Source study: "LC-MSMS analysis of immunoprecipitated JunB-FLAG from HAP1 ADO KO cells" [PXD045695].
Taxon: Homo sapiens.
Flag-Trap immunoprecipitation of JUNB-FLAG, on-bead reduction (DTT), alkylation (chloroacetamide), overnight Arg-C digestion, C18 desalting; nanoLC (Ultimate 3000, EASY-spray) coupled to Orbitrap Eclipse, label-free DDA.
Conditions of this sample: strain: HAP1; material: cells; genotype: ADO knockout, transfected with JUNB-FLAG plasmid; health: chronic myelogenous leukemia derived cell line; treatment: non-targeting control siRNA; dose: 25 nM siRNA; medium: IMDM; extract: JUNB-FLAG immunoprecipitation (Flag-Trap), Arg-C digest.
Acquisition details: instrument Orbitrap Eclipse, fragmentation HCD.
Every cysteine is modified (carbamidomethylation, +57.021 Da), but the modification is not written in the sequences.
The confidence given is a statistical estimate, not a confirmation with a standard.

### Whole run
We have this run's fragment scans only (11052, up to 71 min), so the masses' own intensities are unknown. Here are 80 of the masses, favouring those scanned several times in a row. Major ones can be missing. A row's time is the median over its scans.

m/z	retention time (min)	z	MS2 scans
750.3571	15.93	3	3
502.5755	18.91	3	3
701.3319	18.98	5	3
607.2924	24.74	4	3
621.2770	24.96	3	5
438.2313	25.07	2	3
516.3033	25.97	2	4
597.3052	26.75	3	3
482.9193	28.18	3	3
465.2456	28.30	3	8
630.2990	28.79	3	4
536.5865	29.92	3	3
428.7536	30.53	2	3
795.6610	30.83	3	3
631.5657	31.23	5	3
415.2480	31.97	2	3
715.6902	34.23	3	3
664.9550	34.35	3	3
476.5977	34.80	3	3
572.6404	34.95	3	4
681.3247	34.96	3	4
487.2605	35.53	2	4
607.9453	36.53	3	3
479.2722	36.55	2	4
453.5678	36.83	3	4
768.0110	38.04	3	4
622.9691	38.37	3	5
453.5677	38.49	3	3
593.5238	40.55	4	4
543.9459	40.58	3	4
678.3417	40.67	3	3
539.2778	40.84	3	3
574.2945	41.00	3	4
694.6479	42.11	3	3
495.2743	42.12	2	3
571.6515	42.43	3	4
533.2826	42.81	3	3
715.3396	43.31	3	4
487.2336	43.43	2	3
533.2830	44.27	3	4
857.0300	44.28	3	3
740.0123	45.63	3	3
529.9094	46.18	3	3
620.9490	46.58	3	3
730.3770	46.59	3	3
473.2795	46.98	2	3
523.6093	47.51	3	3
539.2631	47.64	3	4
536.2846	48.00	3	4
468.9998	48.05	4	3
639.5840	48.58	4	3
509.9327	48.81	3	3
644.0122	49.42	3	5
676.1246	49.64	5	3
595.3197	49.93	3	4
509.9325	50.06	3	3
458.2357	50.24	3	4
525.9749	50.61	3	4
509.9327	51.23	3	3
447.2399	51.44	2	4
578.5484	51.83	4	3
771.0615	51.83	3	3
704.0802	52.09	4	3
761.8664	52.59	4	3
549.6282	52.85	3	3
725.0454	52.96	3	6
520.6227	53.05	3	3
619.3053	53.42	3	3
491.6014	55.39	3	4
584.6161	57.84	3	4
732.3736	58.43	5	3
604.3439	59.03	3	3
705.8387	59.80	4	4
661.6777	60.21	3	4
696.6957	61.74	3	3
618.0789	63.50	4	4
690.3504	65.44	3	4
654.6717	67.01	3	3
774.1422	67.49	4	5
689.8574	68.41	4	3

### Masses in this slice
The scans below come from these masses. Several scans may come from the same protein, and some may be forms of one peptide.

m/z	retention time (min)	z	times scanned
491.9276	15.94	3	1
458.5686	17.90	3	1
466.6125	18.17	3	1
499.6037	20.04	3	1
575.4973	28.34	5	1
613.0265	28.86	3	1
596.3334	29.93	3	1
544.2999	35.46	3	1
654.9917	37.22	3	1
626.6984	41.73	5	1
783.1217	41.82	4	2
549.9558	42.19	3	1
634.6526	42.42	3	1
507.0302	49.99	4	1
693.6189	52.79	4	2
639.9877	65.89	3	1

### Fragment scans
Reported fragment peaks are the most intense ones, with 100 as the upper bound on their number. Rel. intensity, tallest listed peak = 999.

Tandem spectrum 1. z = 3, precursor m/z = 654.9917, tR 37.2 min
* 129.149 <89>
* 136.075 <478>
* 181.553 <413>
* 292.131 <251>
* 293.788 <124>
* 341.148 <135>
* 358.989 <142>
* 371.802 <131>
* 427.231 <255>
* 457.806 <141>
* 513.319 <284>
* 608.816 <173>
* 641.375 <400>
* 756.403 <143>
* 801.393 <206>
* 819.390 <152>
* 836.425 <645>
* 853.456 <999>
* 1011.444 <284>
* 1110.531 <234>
Peptide call: YQACRFGQVPDQPAGLR [good]
Peak labels:
mz,ion
513.32,y5
641.38,y6
756.40,y7
853.46,y8
427.23,y8 2+
836.43,y15 2+
292.13,b2
1011.44,b8
341.15,int. PDQ
136.08,immonium Y

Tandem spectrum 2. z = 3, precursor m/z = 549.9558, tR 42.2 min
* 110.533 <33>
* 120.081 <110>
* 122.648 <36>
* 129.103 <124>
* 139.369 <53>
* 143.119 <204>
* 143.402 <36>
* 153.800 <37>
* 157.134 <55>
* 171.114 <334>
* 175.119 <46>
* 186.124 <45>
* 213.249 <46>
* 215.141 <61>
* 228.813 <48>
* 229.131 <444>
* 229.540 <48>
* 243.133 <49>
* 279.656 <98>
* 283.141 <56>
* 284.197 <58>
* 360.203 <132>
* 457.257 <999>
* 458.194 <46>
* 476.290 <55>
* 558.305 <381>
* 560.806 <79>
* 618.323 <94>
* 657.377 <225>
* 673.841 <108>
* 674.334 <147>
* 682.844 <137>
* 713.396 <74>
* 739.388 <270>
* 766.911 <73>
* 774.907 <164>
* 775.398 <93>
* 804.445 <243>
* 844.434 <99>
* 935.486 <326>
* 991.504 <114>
Peptide call: VALEDGKMFVTPGAGR [firm]
Peak labels:
mz,ion
175.12,y1
360.20,y4
457.26,y5
229.13,y5 2+
558.31,y6
279.66,y6 2+
657.38,y7
804.45,y8
935.49,y9
560.81,y11 2+
618.32,y12 2+
682.84,y13 2+
739.39,y14 2+
774.91,y15 2+
171.11,b2
284.20,b3
713.40,b7
844.43,b8
991.50,b9
673.84,y13-H2O 2+
674.33,y13-NH3 2+
143.12,a2
186.12,int. GK
283.14,int. PGAG
120.08,immonium F

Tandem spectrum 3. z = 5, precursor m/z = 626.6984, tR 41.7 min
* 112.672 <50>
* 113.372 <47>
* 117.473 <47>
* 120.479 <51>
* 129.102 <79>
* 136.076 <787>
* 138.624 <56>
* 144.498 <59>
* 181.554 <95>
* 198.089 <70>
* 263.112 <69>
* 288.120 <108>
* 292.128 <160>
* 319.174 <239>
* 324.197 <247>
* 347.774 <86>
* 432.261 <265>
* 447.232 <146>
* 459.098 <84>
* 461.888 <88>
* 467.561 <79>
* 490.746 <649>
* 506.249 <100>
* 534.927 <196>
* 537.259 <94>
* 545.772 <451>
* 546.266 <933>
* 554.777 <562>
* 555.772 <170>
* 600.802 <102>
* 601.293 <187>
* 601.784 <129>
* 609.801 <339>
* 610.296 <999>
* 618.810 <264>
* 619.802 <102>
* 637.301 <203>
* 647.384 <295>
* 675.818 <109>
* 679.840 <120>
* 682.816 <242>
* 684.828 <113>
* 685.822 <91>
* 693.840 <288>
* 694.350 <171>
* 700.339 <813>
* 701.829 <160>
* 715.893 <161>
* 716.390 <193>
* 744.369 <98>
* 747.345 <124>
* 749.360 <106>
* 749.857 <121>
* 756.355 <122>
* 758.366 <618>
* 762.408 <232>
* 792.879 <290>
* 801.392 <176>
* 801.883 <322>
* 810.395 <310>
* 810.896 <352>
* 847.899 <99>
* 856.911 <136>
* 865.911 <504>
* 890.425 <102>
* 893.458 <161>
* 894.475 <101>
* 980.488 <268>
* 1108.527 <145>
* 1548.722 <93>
Peptide call: TGEEDKKINEELESQYQQSMDSKLSGR [firm]
Peak labels:
mz,ion
319.17,y3
432.26,y4
647.38,y6
324.20,y6 2+
762.41,y7
893.46,y8
447.23,y8 2+
980.49,y9
490.75,y9 2+
554.78,y10 2+
618.81,y11 2+
700.34,y12 2+
288.12,b3
637.30,b11 2+
693.84,b12 2+
758.37,b13 2+
801.88,b14 2+
534.93,b14 3+
865.91,b15 2+
545.77,y10-H2O 2+
546.27,y10-NH3 2+
609.80,y11-H2O 2+
610.30,y11-NH3 2+
749.36,b13-H2O 2+
749.86,b13-NH3 2+
792.88,b14-H2O 2+
856.91,b15-H2O 2+
292.13,int. QY
136.08,immonium Y

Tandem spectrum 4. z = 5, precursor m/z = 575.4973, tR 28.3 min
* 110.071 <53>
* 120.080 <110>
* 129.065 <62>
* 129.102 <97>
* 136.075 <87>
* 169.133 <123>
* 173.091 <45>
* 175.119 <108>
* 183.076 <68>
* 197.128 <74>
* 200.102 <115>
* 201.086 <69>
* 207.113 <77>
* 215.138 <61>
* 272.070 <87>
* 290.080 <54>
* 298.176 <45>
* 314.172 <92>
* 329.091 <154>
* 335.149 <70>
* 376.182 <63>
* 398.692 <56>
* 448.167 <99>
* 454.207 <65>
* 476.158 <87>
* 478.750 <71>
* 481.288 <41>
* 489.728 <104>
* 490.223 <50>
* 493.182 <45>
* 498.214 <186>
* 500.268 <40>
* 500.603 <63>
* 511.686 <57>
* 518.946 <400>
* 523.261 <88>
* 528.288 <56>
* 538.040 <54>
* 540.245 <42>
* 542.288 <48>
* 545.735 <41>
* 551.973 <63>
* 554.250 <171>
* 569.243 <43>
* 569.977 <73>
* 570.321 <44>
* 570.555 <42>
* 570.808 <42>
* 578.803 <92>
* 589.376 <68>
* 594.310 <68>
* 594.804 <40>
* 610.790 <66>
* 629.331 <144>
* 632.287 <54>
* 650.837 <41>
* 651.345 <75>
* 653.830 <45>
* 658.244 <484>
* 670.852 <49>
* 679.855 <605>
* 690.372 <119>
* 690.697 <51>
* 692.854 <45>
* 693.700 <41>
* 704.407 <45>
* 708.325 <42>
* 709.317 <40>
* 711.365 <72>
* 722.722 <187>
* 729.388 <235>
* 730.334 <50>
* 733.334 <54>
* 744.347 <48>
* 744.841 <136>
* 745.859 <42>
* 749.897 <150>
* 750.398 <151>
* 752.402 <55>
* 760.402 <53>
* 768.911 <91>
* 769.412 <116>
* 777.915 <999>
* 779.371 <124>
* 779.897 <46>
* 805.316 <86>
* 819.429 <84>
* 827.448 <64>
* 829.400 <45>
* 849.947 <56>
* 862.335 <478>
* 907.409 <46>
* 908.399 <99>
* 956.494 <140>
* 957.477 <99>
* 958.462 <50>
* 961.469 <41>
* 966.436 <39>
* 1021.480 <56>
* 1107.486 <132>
Peptide call: AQSKGCFQAEIVPVTTTVHDDKGTKR [firm]
Peak labels:
mz,ion
175.12,y1
589.38,y5
197.13,y5 3+
704.41,y6
819.43,y7
956.49,y8
478.75,y8 2+
528.29,y9 2+
578.80,y10 2+
629.33,y11 2+
679.86,y12 2+
729.39,y13 2+
777.92,y14 2+
518.95,y14 3+
827.45,y15 2+
551.97,y15 3+
200.10,b2
632.29,b6
907.41,b8
454.21,b8 2+
489.73,b9 2+
1107.49,b10
554.25,b10 2+
610.79,b11 2+
670.85,y12-H2O 2+
768.91,y14-H2O 2+
769.41,y14-NH3 2+
183.08,b2-NH3
545.74,b10-NH3 2+
173.09,int. AE-CO
201.09,int. AE
298.18,int. PVT
314.17,int. AEI
493.18,int. GCFQ
500.27,int. PVTTT
110.07,immonium H
120.08,immonium F

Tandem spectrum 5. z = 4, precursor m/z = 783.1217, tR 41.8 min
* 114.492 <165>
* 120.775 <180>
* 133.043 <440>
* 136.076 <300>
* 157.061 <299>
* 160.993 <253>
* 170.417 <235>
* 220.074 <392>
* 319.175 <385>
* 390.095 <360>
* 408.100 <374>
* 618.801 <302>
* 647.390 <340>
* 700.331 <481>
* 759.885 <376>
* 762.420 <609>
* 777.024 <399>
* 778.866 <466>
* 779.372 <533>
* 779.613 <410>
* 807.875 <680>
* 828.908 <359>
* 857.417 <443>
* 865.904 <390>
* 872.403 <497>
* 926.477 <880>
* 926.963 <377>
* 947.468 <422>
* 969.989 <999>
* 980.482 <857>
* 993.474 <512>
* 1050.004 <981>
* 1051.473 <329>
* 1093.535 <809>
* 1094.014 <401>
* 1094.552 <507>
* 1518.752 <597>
Same neutral mass as scan 3, at another charge and at about the same time. The peaks in common include that scan's b15 2+, y3, y6, y7, y9, y11 2+ and y12 2+.
Peptide call: TGEEDKKINEELESQYQQSMDSKLSGR [good]
Peak labels:
mz,ion
319.18,y3
647.39,y6
762.42,y7
980.48,y9
618.80,y11 2+
700.33,y12 2+
807.88,y14 2+
872.40,y15 2+
993.47,y17 2+
865.90,b15 2+
778.87,precursor-NH3 4+
136.08,immonium Y

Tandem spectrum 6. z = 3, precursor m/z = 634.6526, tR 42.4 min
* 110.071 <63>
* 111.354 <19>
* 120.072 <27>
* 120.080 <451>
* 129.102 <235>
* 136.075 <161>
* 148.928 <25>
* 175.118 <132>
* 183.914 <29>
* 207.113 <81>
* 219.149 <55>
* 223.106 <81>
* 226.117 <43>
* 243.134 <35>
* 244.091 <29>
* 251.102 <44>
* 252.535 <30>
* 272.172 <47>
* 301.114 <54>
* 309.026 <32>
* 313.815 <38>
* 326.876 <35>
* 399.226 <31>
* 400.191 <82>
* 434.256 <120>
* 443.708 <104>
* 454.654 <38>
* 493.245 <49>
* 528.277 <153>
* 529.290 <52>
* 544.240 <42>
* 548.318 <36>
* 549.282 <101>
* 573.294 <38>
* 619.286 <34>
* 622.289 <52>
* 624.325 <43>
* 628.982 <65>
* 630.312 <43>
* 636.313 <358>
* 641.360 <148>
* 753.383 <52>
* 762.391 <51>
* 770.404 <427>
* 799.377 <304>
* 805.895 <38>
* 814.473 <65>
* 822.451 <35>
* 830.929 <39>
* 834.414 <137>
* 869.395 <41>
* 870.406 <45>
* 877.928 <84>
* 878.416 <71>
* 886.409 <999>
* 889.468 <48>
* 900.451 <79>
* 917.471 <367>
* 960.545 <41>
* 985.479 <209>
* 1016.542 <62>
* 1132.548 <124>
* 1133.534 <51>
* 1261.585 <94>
Peptide call: KNEGVIEFVSYSDMKR [firm]
Peak labels:
mz,ion
175.12,y1
434.26,y3
549.28,y4
636.31,y5
799.38,y6
400.19,y6 2+
886.41,y7
443.71,y7 2+
985.48,y8
493.25,y8 2+
1132.55,y9
1261.59,y10
528.28,b5
641.36,b6
770.40,b7
917.47,b8
1016.54,b9
619.29,y5-NH3
622.29,y10-H2O 2+
878.42,y15-H2O 2+
226.12,b2-NH3
753.38,b7-NH3
900.45,b8-NH3
628.98,precursor-NH3 3+
223.11,int. SY-CO
243.13,int. IE
244.09,int. NE
251.10,int. SY
301.11,int. NEG
399.23,int. EGVI
120.08,immonium F
136.08,immonium Y

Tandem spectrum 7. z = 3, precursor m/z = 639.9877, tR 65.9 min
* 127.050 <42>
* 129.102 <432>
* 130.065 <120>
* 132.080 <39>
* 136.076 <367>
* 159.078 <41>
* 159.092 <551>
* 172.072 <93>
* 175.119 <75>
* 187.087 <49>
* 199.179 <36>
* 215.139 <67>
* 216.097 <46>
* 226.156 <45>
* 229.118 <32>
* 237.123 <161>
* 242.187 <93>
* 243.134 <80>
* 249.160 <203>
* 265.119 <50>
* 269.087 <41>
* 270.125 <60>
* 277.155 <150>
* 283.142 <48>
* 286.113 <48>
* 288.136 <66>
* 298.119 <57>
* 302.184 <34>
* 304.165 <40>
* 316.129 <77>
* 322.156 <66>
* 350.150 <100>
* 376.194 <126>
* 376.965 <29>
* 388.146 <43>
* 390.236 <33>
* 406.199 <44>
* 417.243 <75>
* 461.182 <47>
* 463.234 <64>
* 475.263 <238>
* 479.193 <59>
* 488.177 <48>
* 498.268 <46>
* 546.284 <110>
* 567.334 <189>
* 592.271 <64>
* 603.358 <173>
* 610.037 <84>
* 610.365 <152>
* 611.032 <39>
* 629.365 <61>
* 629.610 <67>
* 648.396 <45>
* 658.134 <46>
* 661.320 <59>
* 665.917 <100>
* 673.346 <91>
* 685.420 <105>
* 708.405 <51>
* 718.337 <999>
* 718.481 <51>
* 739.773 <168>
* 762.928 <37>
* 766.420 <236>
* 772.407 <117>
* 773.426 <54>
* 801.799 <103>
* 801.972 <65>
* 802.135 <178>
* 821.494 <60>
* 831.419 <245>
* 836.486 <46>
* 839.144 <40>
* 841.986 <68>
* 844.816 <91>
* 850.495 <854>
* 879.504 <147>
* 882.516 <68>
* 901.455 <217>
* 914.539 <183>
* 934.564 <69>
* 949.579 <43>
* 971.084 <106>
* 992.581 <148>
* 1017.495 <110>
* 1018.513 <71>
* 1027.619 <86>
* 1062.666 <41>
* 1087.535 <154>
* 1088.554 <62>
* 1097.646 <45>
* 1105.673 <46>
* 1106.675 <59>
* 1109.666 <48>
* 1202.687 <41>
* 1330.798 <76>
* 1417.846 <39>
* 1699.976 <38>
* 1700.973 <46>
Peptide call: KWTWAVEWLGDELER [firm]
Peak labels:
mz,ion
175.12,y1
304.17,y2
417.24,y3
546.28,y4
661.32,y5
718.34,y6
831.42,y7
1017.50,y8
673.35,b5
772.41,b6
901.46,b7
1087.54,b8
322.16,y5-H2O 2+
159.09,immonium W

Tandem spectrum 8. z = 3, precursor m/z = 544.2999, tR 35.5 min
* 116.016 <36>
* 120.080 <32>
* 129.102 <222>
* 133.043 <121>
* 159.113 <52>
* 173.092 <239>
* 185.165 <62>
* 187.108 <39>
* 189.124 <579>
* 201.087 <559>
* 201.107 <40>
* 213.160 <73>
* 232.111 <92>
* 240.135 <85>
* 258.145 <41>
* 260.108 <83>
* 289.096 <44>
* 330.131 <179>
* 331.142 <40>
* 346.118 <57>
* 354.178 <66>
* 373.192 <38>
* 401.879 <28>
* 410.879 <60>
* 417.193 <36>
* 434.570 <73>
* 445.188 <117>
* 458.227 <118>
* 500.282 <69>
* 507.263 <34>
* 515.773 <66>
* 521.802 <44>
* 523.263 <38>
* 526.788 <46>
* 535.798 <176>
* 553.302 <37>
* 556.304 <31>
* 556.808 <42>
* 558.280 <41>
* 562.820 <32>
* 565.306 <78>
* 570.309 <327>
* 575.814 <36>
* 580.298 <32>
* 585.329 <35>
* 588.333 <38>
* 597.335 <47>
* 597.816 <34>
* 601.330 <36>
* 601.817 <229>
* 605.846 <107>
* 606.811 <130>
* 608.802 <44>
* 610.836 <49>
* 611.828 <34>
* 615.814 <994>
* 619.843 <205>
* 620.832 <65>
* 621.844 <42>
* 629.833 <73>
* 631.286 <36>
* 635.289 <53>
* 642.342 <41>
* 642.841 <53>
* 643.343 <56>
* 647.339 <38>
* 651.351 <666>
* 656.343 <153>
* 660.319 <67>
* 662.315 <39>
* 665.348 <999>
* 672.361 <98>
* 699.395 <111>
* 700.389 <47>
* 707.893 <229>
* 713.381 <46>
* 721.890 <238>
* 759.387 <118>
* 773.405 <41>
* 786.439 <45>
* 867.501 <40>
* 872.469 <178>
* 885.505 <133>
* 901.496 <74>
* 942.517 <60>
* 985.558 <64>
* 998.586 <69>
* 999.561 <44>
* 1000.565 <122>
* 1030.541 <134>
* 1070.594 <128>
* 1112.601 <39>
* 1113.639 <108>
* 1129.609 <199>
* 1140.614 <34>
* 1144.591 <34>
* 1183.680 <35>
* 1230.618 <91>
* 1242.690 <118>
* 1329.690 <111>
Peptide call: AEEKIKSVGGACVLVA [firm]
Peak labels:
mz,ion
189.12,y2
201.09,b2
330.13,b3
458.23,b4
786.44,b7
885.51,b8
942.52,b9
999.56,b10
500.28,b10 2+
1070.59,b11
535.80,b11 2+
1230.62,b12
615.81,b12 2+
1329.69,b13
665.35,b13 2+
721.89,b14 2+
553.30,b5-H2O
867.50,b8-H2O
526.79,b11-H2O 2+
606.81,b12-H2O 2+
656.34,b13-H2O 2+
713.38,b14-NH3 2+
173.09,a2
159.11,int. SV-CO
185.17,int. VL-CO
187.11,int. SV
213.16,int. VL
232.11,int. CV-CO
240.14,int. EK-H2O
258.15,int. EK
260.11,int. CV
289.10,int. GAC
346.12,int. GGAC
373.19,int. CVL
133.04,immonium C(cam)

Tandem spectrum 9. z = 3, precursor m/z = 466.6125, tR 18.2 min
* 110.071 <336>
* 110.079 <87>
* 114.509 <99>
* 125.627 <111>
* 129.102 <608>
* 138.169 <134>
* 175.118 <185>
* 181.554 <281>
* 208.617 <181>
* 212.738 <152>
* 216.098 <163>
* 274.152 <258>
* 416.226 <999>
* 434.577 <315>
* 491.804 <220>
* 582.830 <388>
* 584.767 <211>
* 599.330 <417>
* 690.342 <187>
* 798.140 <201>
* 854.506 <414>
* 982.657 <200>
Peptide call: KIRLVEDKPGSR [good]
Peak labels:
mz,ion
175.12,y1
416.23,y4
208.62,y4 2+
854.51,b7
491.80,b8 2+

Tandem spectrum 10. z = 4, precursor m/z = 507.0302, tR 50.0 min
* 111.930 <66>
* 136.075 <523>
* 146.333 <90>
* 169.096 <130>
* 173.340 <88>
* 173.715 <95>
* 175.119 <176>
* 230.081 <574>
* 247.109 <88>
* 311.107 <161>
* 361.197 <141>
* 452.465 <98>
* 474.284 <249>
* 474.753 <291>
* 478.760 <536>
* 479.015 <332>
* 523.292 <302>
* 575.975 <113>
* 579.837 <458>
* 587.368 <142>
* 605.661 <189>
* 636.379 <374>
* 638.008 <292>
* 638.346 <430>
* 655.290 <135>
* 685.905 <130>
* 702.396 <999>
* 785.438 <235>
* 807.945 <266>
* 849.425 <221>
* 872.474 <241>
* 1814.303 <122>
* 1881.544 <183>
Peptide call: LPAEDEVLLQKLREESR [firm]
Peak labels:
mz,ion
175.12,y1
523.29,y8 2+
579.84,y9 2+
636.38,y10 2+
685.91,y11 2+
807.95,y13 2+
872.47,y14 2+
605.66,y15 3+
638.01,y16 3+
478.76,y16 4+
655.29,b6
849.43,b8-H2O
479.02,y16 4+ 13C
638.35,y16 3+ 13C

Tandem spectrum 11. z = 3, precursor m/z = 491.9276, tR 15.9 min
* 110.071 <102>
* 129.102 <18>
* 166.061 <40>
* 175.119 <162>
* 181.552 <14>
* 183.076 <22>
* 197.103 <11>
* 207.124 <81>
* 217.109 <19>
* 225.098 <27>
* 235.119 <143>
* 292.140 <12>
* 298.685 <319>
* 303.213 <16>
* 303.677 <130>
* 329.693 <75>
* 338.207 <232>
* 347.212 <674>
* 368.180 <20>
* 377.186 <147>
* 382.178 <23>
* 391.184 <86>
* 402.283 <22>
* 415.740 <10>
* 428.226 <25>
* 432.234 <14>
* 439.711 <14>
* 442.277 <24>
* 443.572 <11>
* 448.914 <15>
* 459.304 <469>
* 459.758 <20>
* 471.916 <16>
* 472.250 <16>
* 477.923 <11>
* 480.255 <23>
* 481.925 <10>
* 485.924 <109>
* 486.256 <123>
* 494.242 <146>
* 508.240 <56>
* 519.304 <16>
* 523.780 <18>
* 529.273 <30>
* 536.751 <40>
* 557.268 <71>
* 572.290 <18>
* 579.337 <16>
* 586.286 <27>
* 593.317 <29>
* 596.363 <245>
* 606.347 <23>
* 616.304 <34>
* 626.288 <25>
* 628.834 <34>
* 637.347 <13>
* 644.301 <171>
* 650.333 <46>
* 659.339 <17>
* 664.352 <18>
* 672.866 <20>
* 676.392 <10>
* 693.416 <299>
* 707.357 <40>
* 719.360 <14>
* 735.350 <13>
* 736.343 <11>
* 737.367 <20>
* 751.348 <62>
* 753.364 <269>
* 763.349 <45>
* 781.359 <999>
Peptide call: [Acetyl]-SAARESHPHGVKR [firm]
Peak labels:
mz,ion
175.12,y1
303.21,y2
402.28,y3
459.30,y4
596.36,y5
298.69,y5 2+
693.42,y6
347.21,y6 2+
415.74,y7 2+
523.78,y9 2+
637.35,y11 2+
672.87,y12 2+
448.91,y12 3+
428.23,b4
557.27,b5
644.30,b6
781.36,b7
391.18,b7 2+
439.71,b8 2+
508.24,b9 2+
536.75,b10 2+
586.29,b11 2+
650.33,b12 2+
442.28,y4-NH3
579.34,y5-NH3
676.39,y6-NH3
593.32,y10-NH3 2+
628.83,y11-NH3 2+
664.35,y12-NH3 2+
183.08,b2-H2O
626.29,b6-H2O
763.35,b7-H2O
382.18,b7-H2O 2+
529.27,a5
616.30,a6
753.36,a7
485.92,precursor-H2O 3+
486.26,precursor-NH3 3+
197.10,int. SH-CO
207.12,int. HP-CO
225.10,int. SH
235.12,int. HP
292.14,int. PHG
519.30,int. PHGVK
110.07,immonium H

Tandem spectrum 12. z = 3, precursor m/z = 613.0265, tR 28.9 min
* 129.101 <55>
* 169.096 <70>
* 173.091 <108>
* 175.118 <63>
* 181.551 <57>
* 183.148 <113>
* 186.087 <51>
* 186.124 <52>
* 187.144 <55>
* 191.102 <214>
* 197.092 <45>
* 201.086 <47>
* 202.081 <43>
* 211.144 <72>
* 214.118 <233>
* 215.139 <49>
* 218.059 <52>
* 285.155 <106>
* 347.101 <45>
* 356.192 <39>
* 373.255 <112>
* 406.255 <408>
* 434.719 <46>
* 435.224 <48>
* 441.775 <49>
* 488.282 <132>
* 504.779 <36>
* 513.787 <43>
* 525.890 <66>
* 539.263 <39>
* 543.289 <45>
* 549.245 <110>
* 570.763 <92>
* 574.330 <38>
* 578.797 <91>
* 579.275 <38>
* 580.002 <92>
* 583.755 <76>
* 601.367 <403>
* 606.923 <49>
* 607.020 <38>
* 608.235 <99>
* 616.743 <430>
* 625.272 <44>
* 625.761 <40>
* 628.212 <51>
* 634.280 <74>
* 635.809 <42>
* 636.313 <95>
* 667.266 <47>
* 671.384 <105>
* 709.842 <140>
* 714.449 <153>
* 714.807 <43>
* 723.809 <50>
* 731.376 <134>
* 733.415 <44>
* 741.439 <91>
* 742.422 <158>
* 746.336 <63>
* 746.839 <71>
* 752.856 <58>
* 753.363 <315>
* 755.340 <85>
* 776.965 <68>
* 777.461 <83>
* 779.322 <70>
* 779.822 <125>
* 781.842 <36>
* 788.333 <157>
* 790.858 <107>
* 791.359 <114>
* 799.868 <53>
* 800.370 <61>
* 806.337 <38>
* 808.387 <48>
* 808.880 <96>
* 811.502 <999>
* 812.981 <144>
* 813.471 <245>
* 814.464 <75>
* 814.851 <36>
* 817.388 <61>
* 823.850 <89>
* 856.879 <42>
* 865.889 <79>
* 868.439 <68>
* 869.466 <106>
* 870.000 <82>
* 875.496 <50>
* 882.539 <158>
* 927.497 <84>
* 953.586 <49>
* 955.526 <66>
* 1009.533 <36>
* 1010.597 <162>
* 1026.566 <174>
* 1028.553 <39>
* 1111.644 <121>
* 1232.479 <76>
Peptide call: VNAAKNKTGAAPIIDVVR [firm]
Peak labels:
mz,ion
175.12,y1
373.26,y3
488.28,y4
601.37,y5
714.45,y6
811.50,y7
406.26,y7 2+
882.54,y8
441.78,y8 2+
1010.60,y10
1111.64,y11
741.44,y14 2+
776.97,y15 2+
580.00,y17 3+
214.12,b2
285.16,b3
356.19,b4
955.53,b10
1026.57,b11
513.79,b11 2+
197.09,b2-NH3
1009.53,b11-NH3
504.78,b11-H2O 2+
186.12,a2
607.02,precursor-H2O 3+
777.46,y15 2+ 13C

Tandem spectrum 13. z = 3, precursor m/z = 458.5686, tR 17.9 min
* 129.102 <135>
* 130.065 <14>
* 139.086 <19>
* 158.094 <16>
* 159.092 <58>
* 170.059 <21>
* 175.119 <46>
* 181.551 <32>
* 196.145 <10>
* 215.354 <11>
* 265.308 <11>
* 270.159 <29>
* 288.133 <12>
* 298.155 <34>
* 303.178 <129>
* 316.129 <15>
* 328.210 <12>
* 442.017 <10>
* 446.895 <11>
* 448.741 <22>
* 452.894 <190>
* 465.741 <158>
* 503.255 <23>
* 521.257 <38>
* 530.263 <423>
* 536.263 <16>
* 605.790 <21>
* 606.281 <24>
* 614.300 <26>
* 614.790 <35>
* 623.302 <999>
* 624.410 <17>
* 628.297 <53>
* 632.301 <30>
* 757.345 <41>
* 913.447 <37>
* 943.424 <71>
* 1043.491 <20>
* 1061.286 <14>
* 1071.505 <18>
Peptide call: KWEAAREAEQR [firm]
Peak labels:
mz,ion
175.12,y1
303.18,y2
503.26,y4
632.30,y5
465.74,y8 2+
530.26,y9 2+
623.30,y10 2+
158.09,b2 2+
536.26,b9 2+
913.45,y8-NH3
521.26,y9-H2O 2+
614.79,y10-NH3 2+
298.16,b2-NH3
452.89,precursor-NH3 3+
288.13,int. WE-CO
316.13,int. WE
159.09,immonium W

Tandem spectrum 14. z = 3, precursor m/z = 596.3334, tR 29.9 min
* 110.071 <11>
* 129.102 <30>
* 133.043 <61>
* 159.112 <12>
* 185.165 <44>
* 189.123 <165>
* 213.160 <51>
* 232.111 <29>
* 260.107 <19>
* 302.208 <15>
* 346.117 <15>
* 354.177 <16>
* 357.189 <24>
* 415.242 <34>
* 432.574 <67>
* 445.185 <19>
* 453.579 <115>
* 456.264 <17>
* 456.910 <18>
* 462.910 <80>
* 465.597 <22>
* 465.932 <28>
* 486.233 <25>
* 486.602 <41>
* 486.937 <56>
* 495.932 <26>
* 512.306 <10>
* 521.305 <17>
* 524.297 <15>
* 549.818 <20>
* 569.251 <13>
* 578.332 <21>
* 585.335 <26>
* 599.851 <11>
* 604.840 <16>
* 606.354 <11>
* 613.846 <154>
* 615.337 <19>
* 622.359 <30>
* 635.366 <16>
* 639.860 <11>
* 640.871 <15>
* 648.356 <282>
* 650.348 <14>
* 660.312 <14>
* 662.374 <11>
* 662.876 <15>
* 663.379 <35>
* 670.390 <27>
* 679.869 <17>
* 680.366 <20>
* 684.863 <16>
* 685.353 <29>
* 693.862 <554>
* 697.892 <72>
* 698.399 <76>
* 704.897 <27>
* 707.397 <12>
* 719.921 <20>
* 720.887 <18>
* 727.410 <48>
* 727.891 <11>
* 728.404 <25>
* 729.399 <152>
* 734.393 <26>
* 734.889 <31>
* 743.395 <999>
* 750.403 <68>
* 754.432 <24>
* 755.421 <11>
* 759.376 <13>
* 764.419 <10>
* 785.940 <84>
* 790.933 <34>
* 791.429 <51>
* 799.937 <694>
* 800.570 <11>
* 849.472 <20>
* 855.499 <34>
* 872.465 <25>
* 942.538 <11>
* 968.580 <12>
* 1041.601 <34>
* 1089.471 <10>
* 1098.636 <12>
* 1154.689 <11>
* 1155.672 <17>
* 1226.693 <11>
Against scan 8, the neutral mass is about 156.10 Da heavier. Recurring here: that scan's y2. Moved by the same mass: that scan's b2 to 357.19 (b3 here), b3 to 486.23 (b4 here), b7 to 942.54 (b8 here), b8 to 1041.60 (b9 here), b9 to 1098.64 (b10 here).
Peptide call: RAEEKIKSVGGACVLVA [firm]
Peak labels:
mz,ion
189.12,y2
302.21,y3
357.19,b3
486.23,b4
727.41,b6
855.50,b7
942.54,b8
1041.60,b9
521.31,b9 2+
1098.64,b10
549.82,b10 2+
578.33,b11 2+
1226.69,b12
613.85,b12 2+
693.86,b13 2+
743.40,b14 2+
799.94,b15 2+
849.47,b16 2+
707.40,y14-NH3 2+
512.31,b9-H2O 2+
604.84,b12-H2O 2+
684.86,b13-H2O 2+
685.35,b13-NH3 2+
734.39,b14-H2O 2+
734.89,b14-NH3 2+
790.93,b15-H2O 2+
791.43,b15-NH3 2+
185.17,int. VL-CO
213.16,int. VL
232.11,int. CV-CO
260.11,int. CV
346.12,int. GGAC
133.04,immonium C(cam)

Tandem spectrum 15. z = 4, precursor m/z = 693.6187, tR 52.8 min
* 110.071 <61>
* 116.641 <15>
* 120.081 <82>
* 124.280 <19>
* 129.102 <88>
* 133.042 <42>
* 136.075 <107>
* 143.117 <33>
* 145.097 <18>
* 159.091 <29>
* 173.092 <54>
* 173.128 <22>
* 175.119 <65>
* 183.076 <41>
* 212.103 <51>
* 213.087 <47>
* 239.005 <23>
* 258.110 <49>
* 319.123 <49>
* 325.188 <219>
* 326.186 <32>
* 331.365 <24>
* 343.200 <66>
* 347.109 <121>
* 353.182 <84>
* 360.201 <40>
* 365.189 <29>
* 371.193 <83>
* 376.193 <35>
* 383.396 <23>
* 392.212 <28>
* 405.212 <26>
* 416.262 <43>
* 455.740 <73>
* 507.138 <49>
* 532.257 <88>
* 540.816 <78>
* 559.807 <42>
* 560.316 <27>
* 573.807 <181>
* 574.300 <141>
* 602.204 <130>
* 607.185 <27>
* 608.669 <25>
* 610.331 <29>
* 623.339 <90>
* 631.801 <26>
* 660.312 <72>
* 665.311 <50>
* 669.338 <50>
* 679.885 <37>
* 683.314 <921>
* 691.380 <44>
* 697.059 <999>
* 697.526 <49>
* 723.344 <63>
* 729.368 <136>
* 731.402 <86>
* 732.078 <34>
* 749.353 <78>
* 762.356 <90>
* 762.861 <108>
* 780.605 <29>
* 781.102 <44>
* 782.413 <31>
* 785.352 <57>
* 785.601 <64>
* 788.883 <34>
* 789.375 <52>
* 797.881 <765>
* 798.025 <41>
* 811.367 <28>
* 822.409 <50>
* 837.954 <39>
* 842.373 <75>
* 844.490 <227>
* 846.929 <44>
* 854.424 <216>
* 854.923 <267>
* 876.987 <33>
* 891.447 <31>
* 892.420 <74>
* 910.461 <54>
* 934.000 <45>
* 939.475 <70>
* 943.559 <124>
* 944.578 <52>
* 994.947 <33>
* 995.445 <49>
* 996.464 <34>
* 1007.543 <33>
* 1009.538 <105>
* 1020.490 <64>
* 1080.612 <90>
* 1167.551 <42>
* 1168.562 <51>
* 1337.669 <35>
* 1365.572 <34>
Peptide call: QRGEPDPRDALTQQVHVLSLDQIR [good]
Peak labels:
mz,ion
175.12,y1
416.26,y3
731.40,y6
844.49,y7
943.56,y8
1080.61,y9
540.82,y9 2+
697.06,y18 3+
683.31,b6
665.31,b6-H2O
762.36,b7-H2O
660.31,b12-NH3 2+
325.19,int. LTQ-H2O
343.20,int. LTQ
110.07,immonium H

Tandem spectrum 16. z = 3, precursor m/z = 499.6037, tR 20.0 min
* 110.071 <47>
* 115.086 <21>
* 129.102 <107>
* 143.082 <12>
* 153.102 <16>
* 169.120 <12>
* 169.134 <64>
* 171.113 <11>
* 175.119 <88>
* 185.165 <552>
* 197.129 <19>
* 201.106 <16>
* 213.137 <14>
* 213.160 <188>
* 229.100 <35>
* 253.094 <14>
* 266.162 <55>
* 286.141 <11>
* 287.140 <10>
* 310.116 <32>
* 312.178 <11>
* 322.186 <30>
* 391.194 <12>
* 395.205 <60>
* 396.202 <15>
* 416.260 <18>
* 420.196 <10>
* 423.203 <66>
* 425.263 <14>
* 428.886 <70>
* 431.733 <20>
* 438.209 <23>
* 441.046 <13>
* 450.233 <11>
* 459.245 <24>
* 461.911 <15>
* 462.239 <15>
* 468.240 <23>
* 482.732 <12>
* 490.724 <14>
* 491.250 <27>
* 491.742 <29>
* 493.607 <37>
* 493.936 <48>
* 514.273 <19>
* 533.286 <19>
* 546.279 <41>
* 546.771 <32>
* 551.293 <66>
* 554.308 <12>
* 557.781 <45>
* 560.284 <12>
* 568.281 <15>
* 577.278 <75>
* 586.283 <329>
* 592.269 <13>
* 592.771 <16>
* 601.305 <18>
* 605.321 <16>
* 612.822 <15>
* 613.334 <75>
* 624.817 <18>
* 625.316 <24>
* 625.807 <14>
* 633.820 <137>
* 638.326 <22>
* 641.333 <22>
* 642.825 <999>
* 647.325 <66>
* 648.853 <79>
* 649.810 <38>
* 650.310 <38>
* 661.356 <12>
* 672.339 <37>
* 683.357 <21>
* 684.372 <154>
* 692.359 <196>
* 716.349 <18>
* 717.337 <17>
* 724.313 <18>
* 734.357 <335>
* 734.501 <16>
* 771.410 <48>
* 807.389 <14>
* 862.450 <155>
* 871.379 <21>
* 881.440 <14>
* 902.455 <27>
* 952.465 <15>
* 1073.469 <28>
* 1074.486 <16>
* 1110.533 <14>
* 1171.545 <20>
Peptide call: LVIGDHKSTSHFR [firm]
Peak labels:
mz,ion
175.12,y1
322.19,y2
459.25,y3
546.28,y4
647.33,y5
734.36,y6
862.45,y7
431.73,y7 2+
586.28,y10 2+
391.19,y10 3+
642.83,y11 2+
428.89,y11 3+
692.36,y12 2+
461.91,y12 3+
213.16,b2
716.35,y6-H2O
717.34,y6-NH3
491.25,y8-H2O 2+
491.74,y8-NH3 2+
577.28,y10-H2O 2+
633.82,y11-H2O 2+
683.36,y12-H2O 2+
185.17,a2
171.11,int. IG
253.09,int. DH
266.16,int. HK
286.14,int. IGD
310.12,int. GDH
438.21,int. GDHK
110.07,immonium H

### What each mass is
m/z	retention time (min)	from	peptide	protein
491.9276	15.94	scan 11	[Acetyl]-SAARESHPHGVKR	SMAP
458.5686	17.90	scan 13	KWEAAREAEQR	HLA-B
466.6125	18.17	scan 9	KIRLVEDKPGSR	SRSF4
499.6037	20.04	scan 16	LVIGDHKSTSHFR	SMAP
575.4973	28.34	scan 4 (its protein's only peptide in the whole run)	AQSKGCFQAEIVPVTTTVHDDKGTKR	ACAA1 (rests on one peptide)
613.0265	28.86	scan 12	VNAAKNKTGAAPIIDVVR	RPL27A
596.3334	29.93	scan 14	RAEEKIKSVGGACVLVA	RPL27A
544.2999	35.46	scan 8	AEEKIKSVGGACVLVA	RPL27A
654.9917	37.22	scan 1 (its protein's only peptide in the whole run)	YQACRFGQVPDQPAGLR	PREB (rests on one peptide)
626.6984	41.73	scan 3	TGEEDKKINEELESQYQQSMDSKLSGR	SMAP
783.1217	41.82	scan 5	TGEEDKKINEELESQYQQSMDSKLSGR	SMAP
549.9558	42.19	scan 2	VALEDGKMFVTPGAGR	DPYSL4
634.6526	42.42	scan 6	KNEGVIEFVSYSDMKR	SRSF4
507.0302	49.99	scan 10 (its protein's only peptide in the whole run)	LPAEDEVLLQKLREESR	PPP2R3C (rests on one peptide)
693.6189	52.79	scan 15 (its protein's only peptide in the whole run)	QRGEPDPRDALTQQVHVLSLDQIR	SPRY2 (rests on one peptide)
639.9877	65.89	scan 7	KWTWAVEWLGDELER	USP9X (or a close relative)

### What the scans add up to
- Scans 3, 5, 11 and 16: 3 peptides of Small acidic protein (SMAP, O00193). These scans cover residues 2-14 and 56-95 of its 183 residues.
- Scans 6 and 9: 2 peptides of Serine/arginine-rich splicing factor 4 (SRSF4, Q08170). These scans cover residues 140-155 and 169-180 of its 494 residues.
- Scans 8, 12 and 14: 3 peptides of Large ribosomal subunit protein uL15 (RPL27A, P46776). These scans cover residues 88-105 and 132-148 of its 148 residues.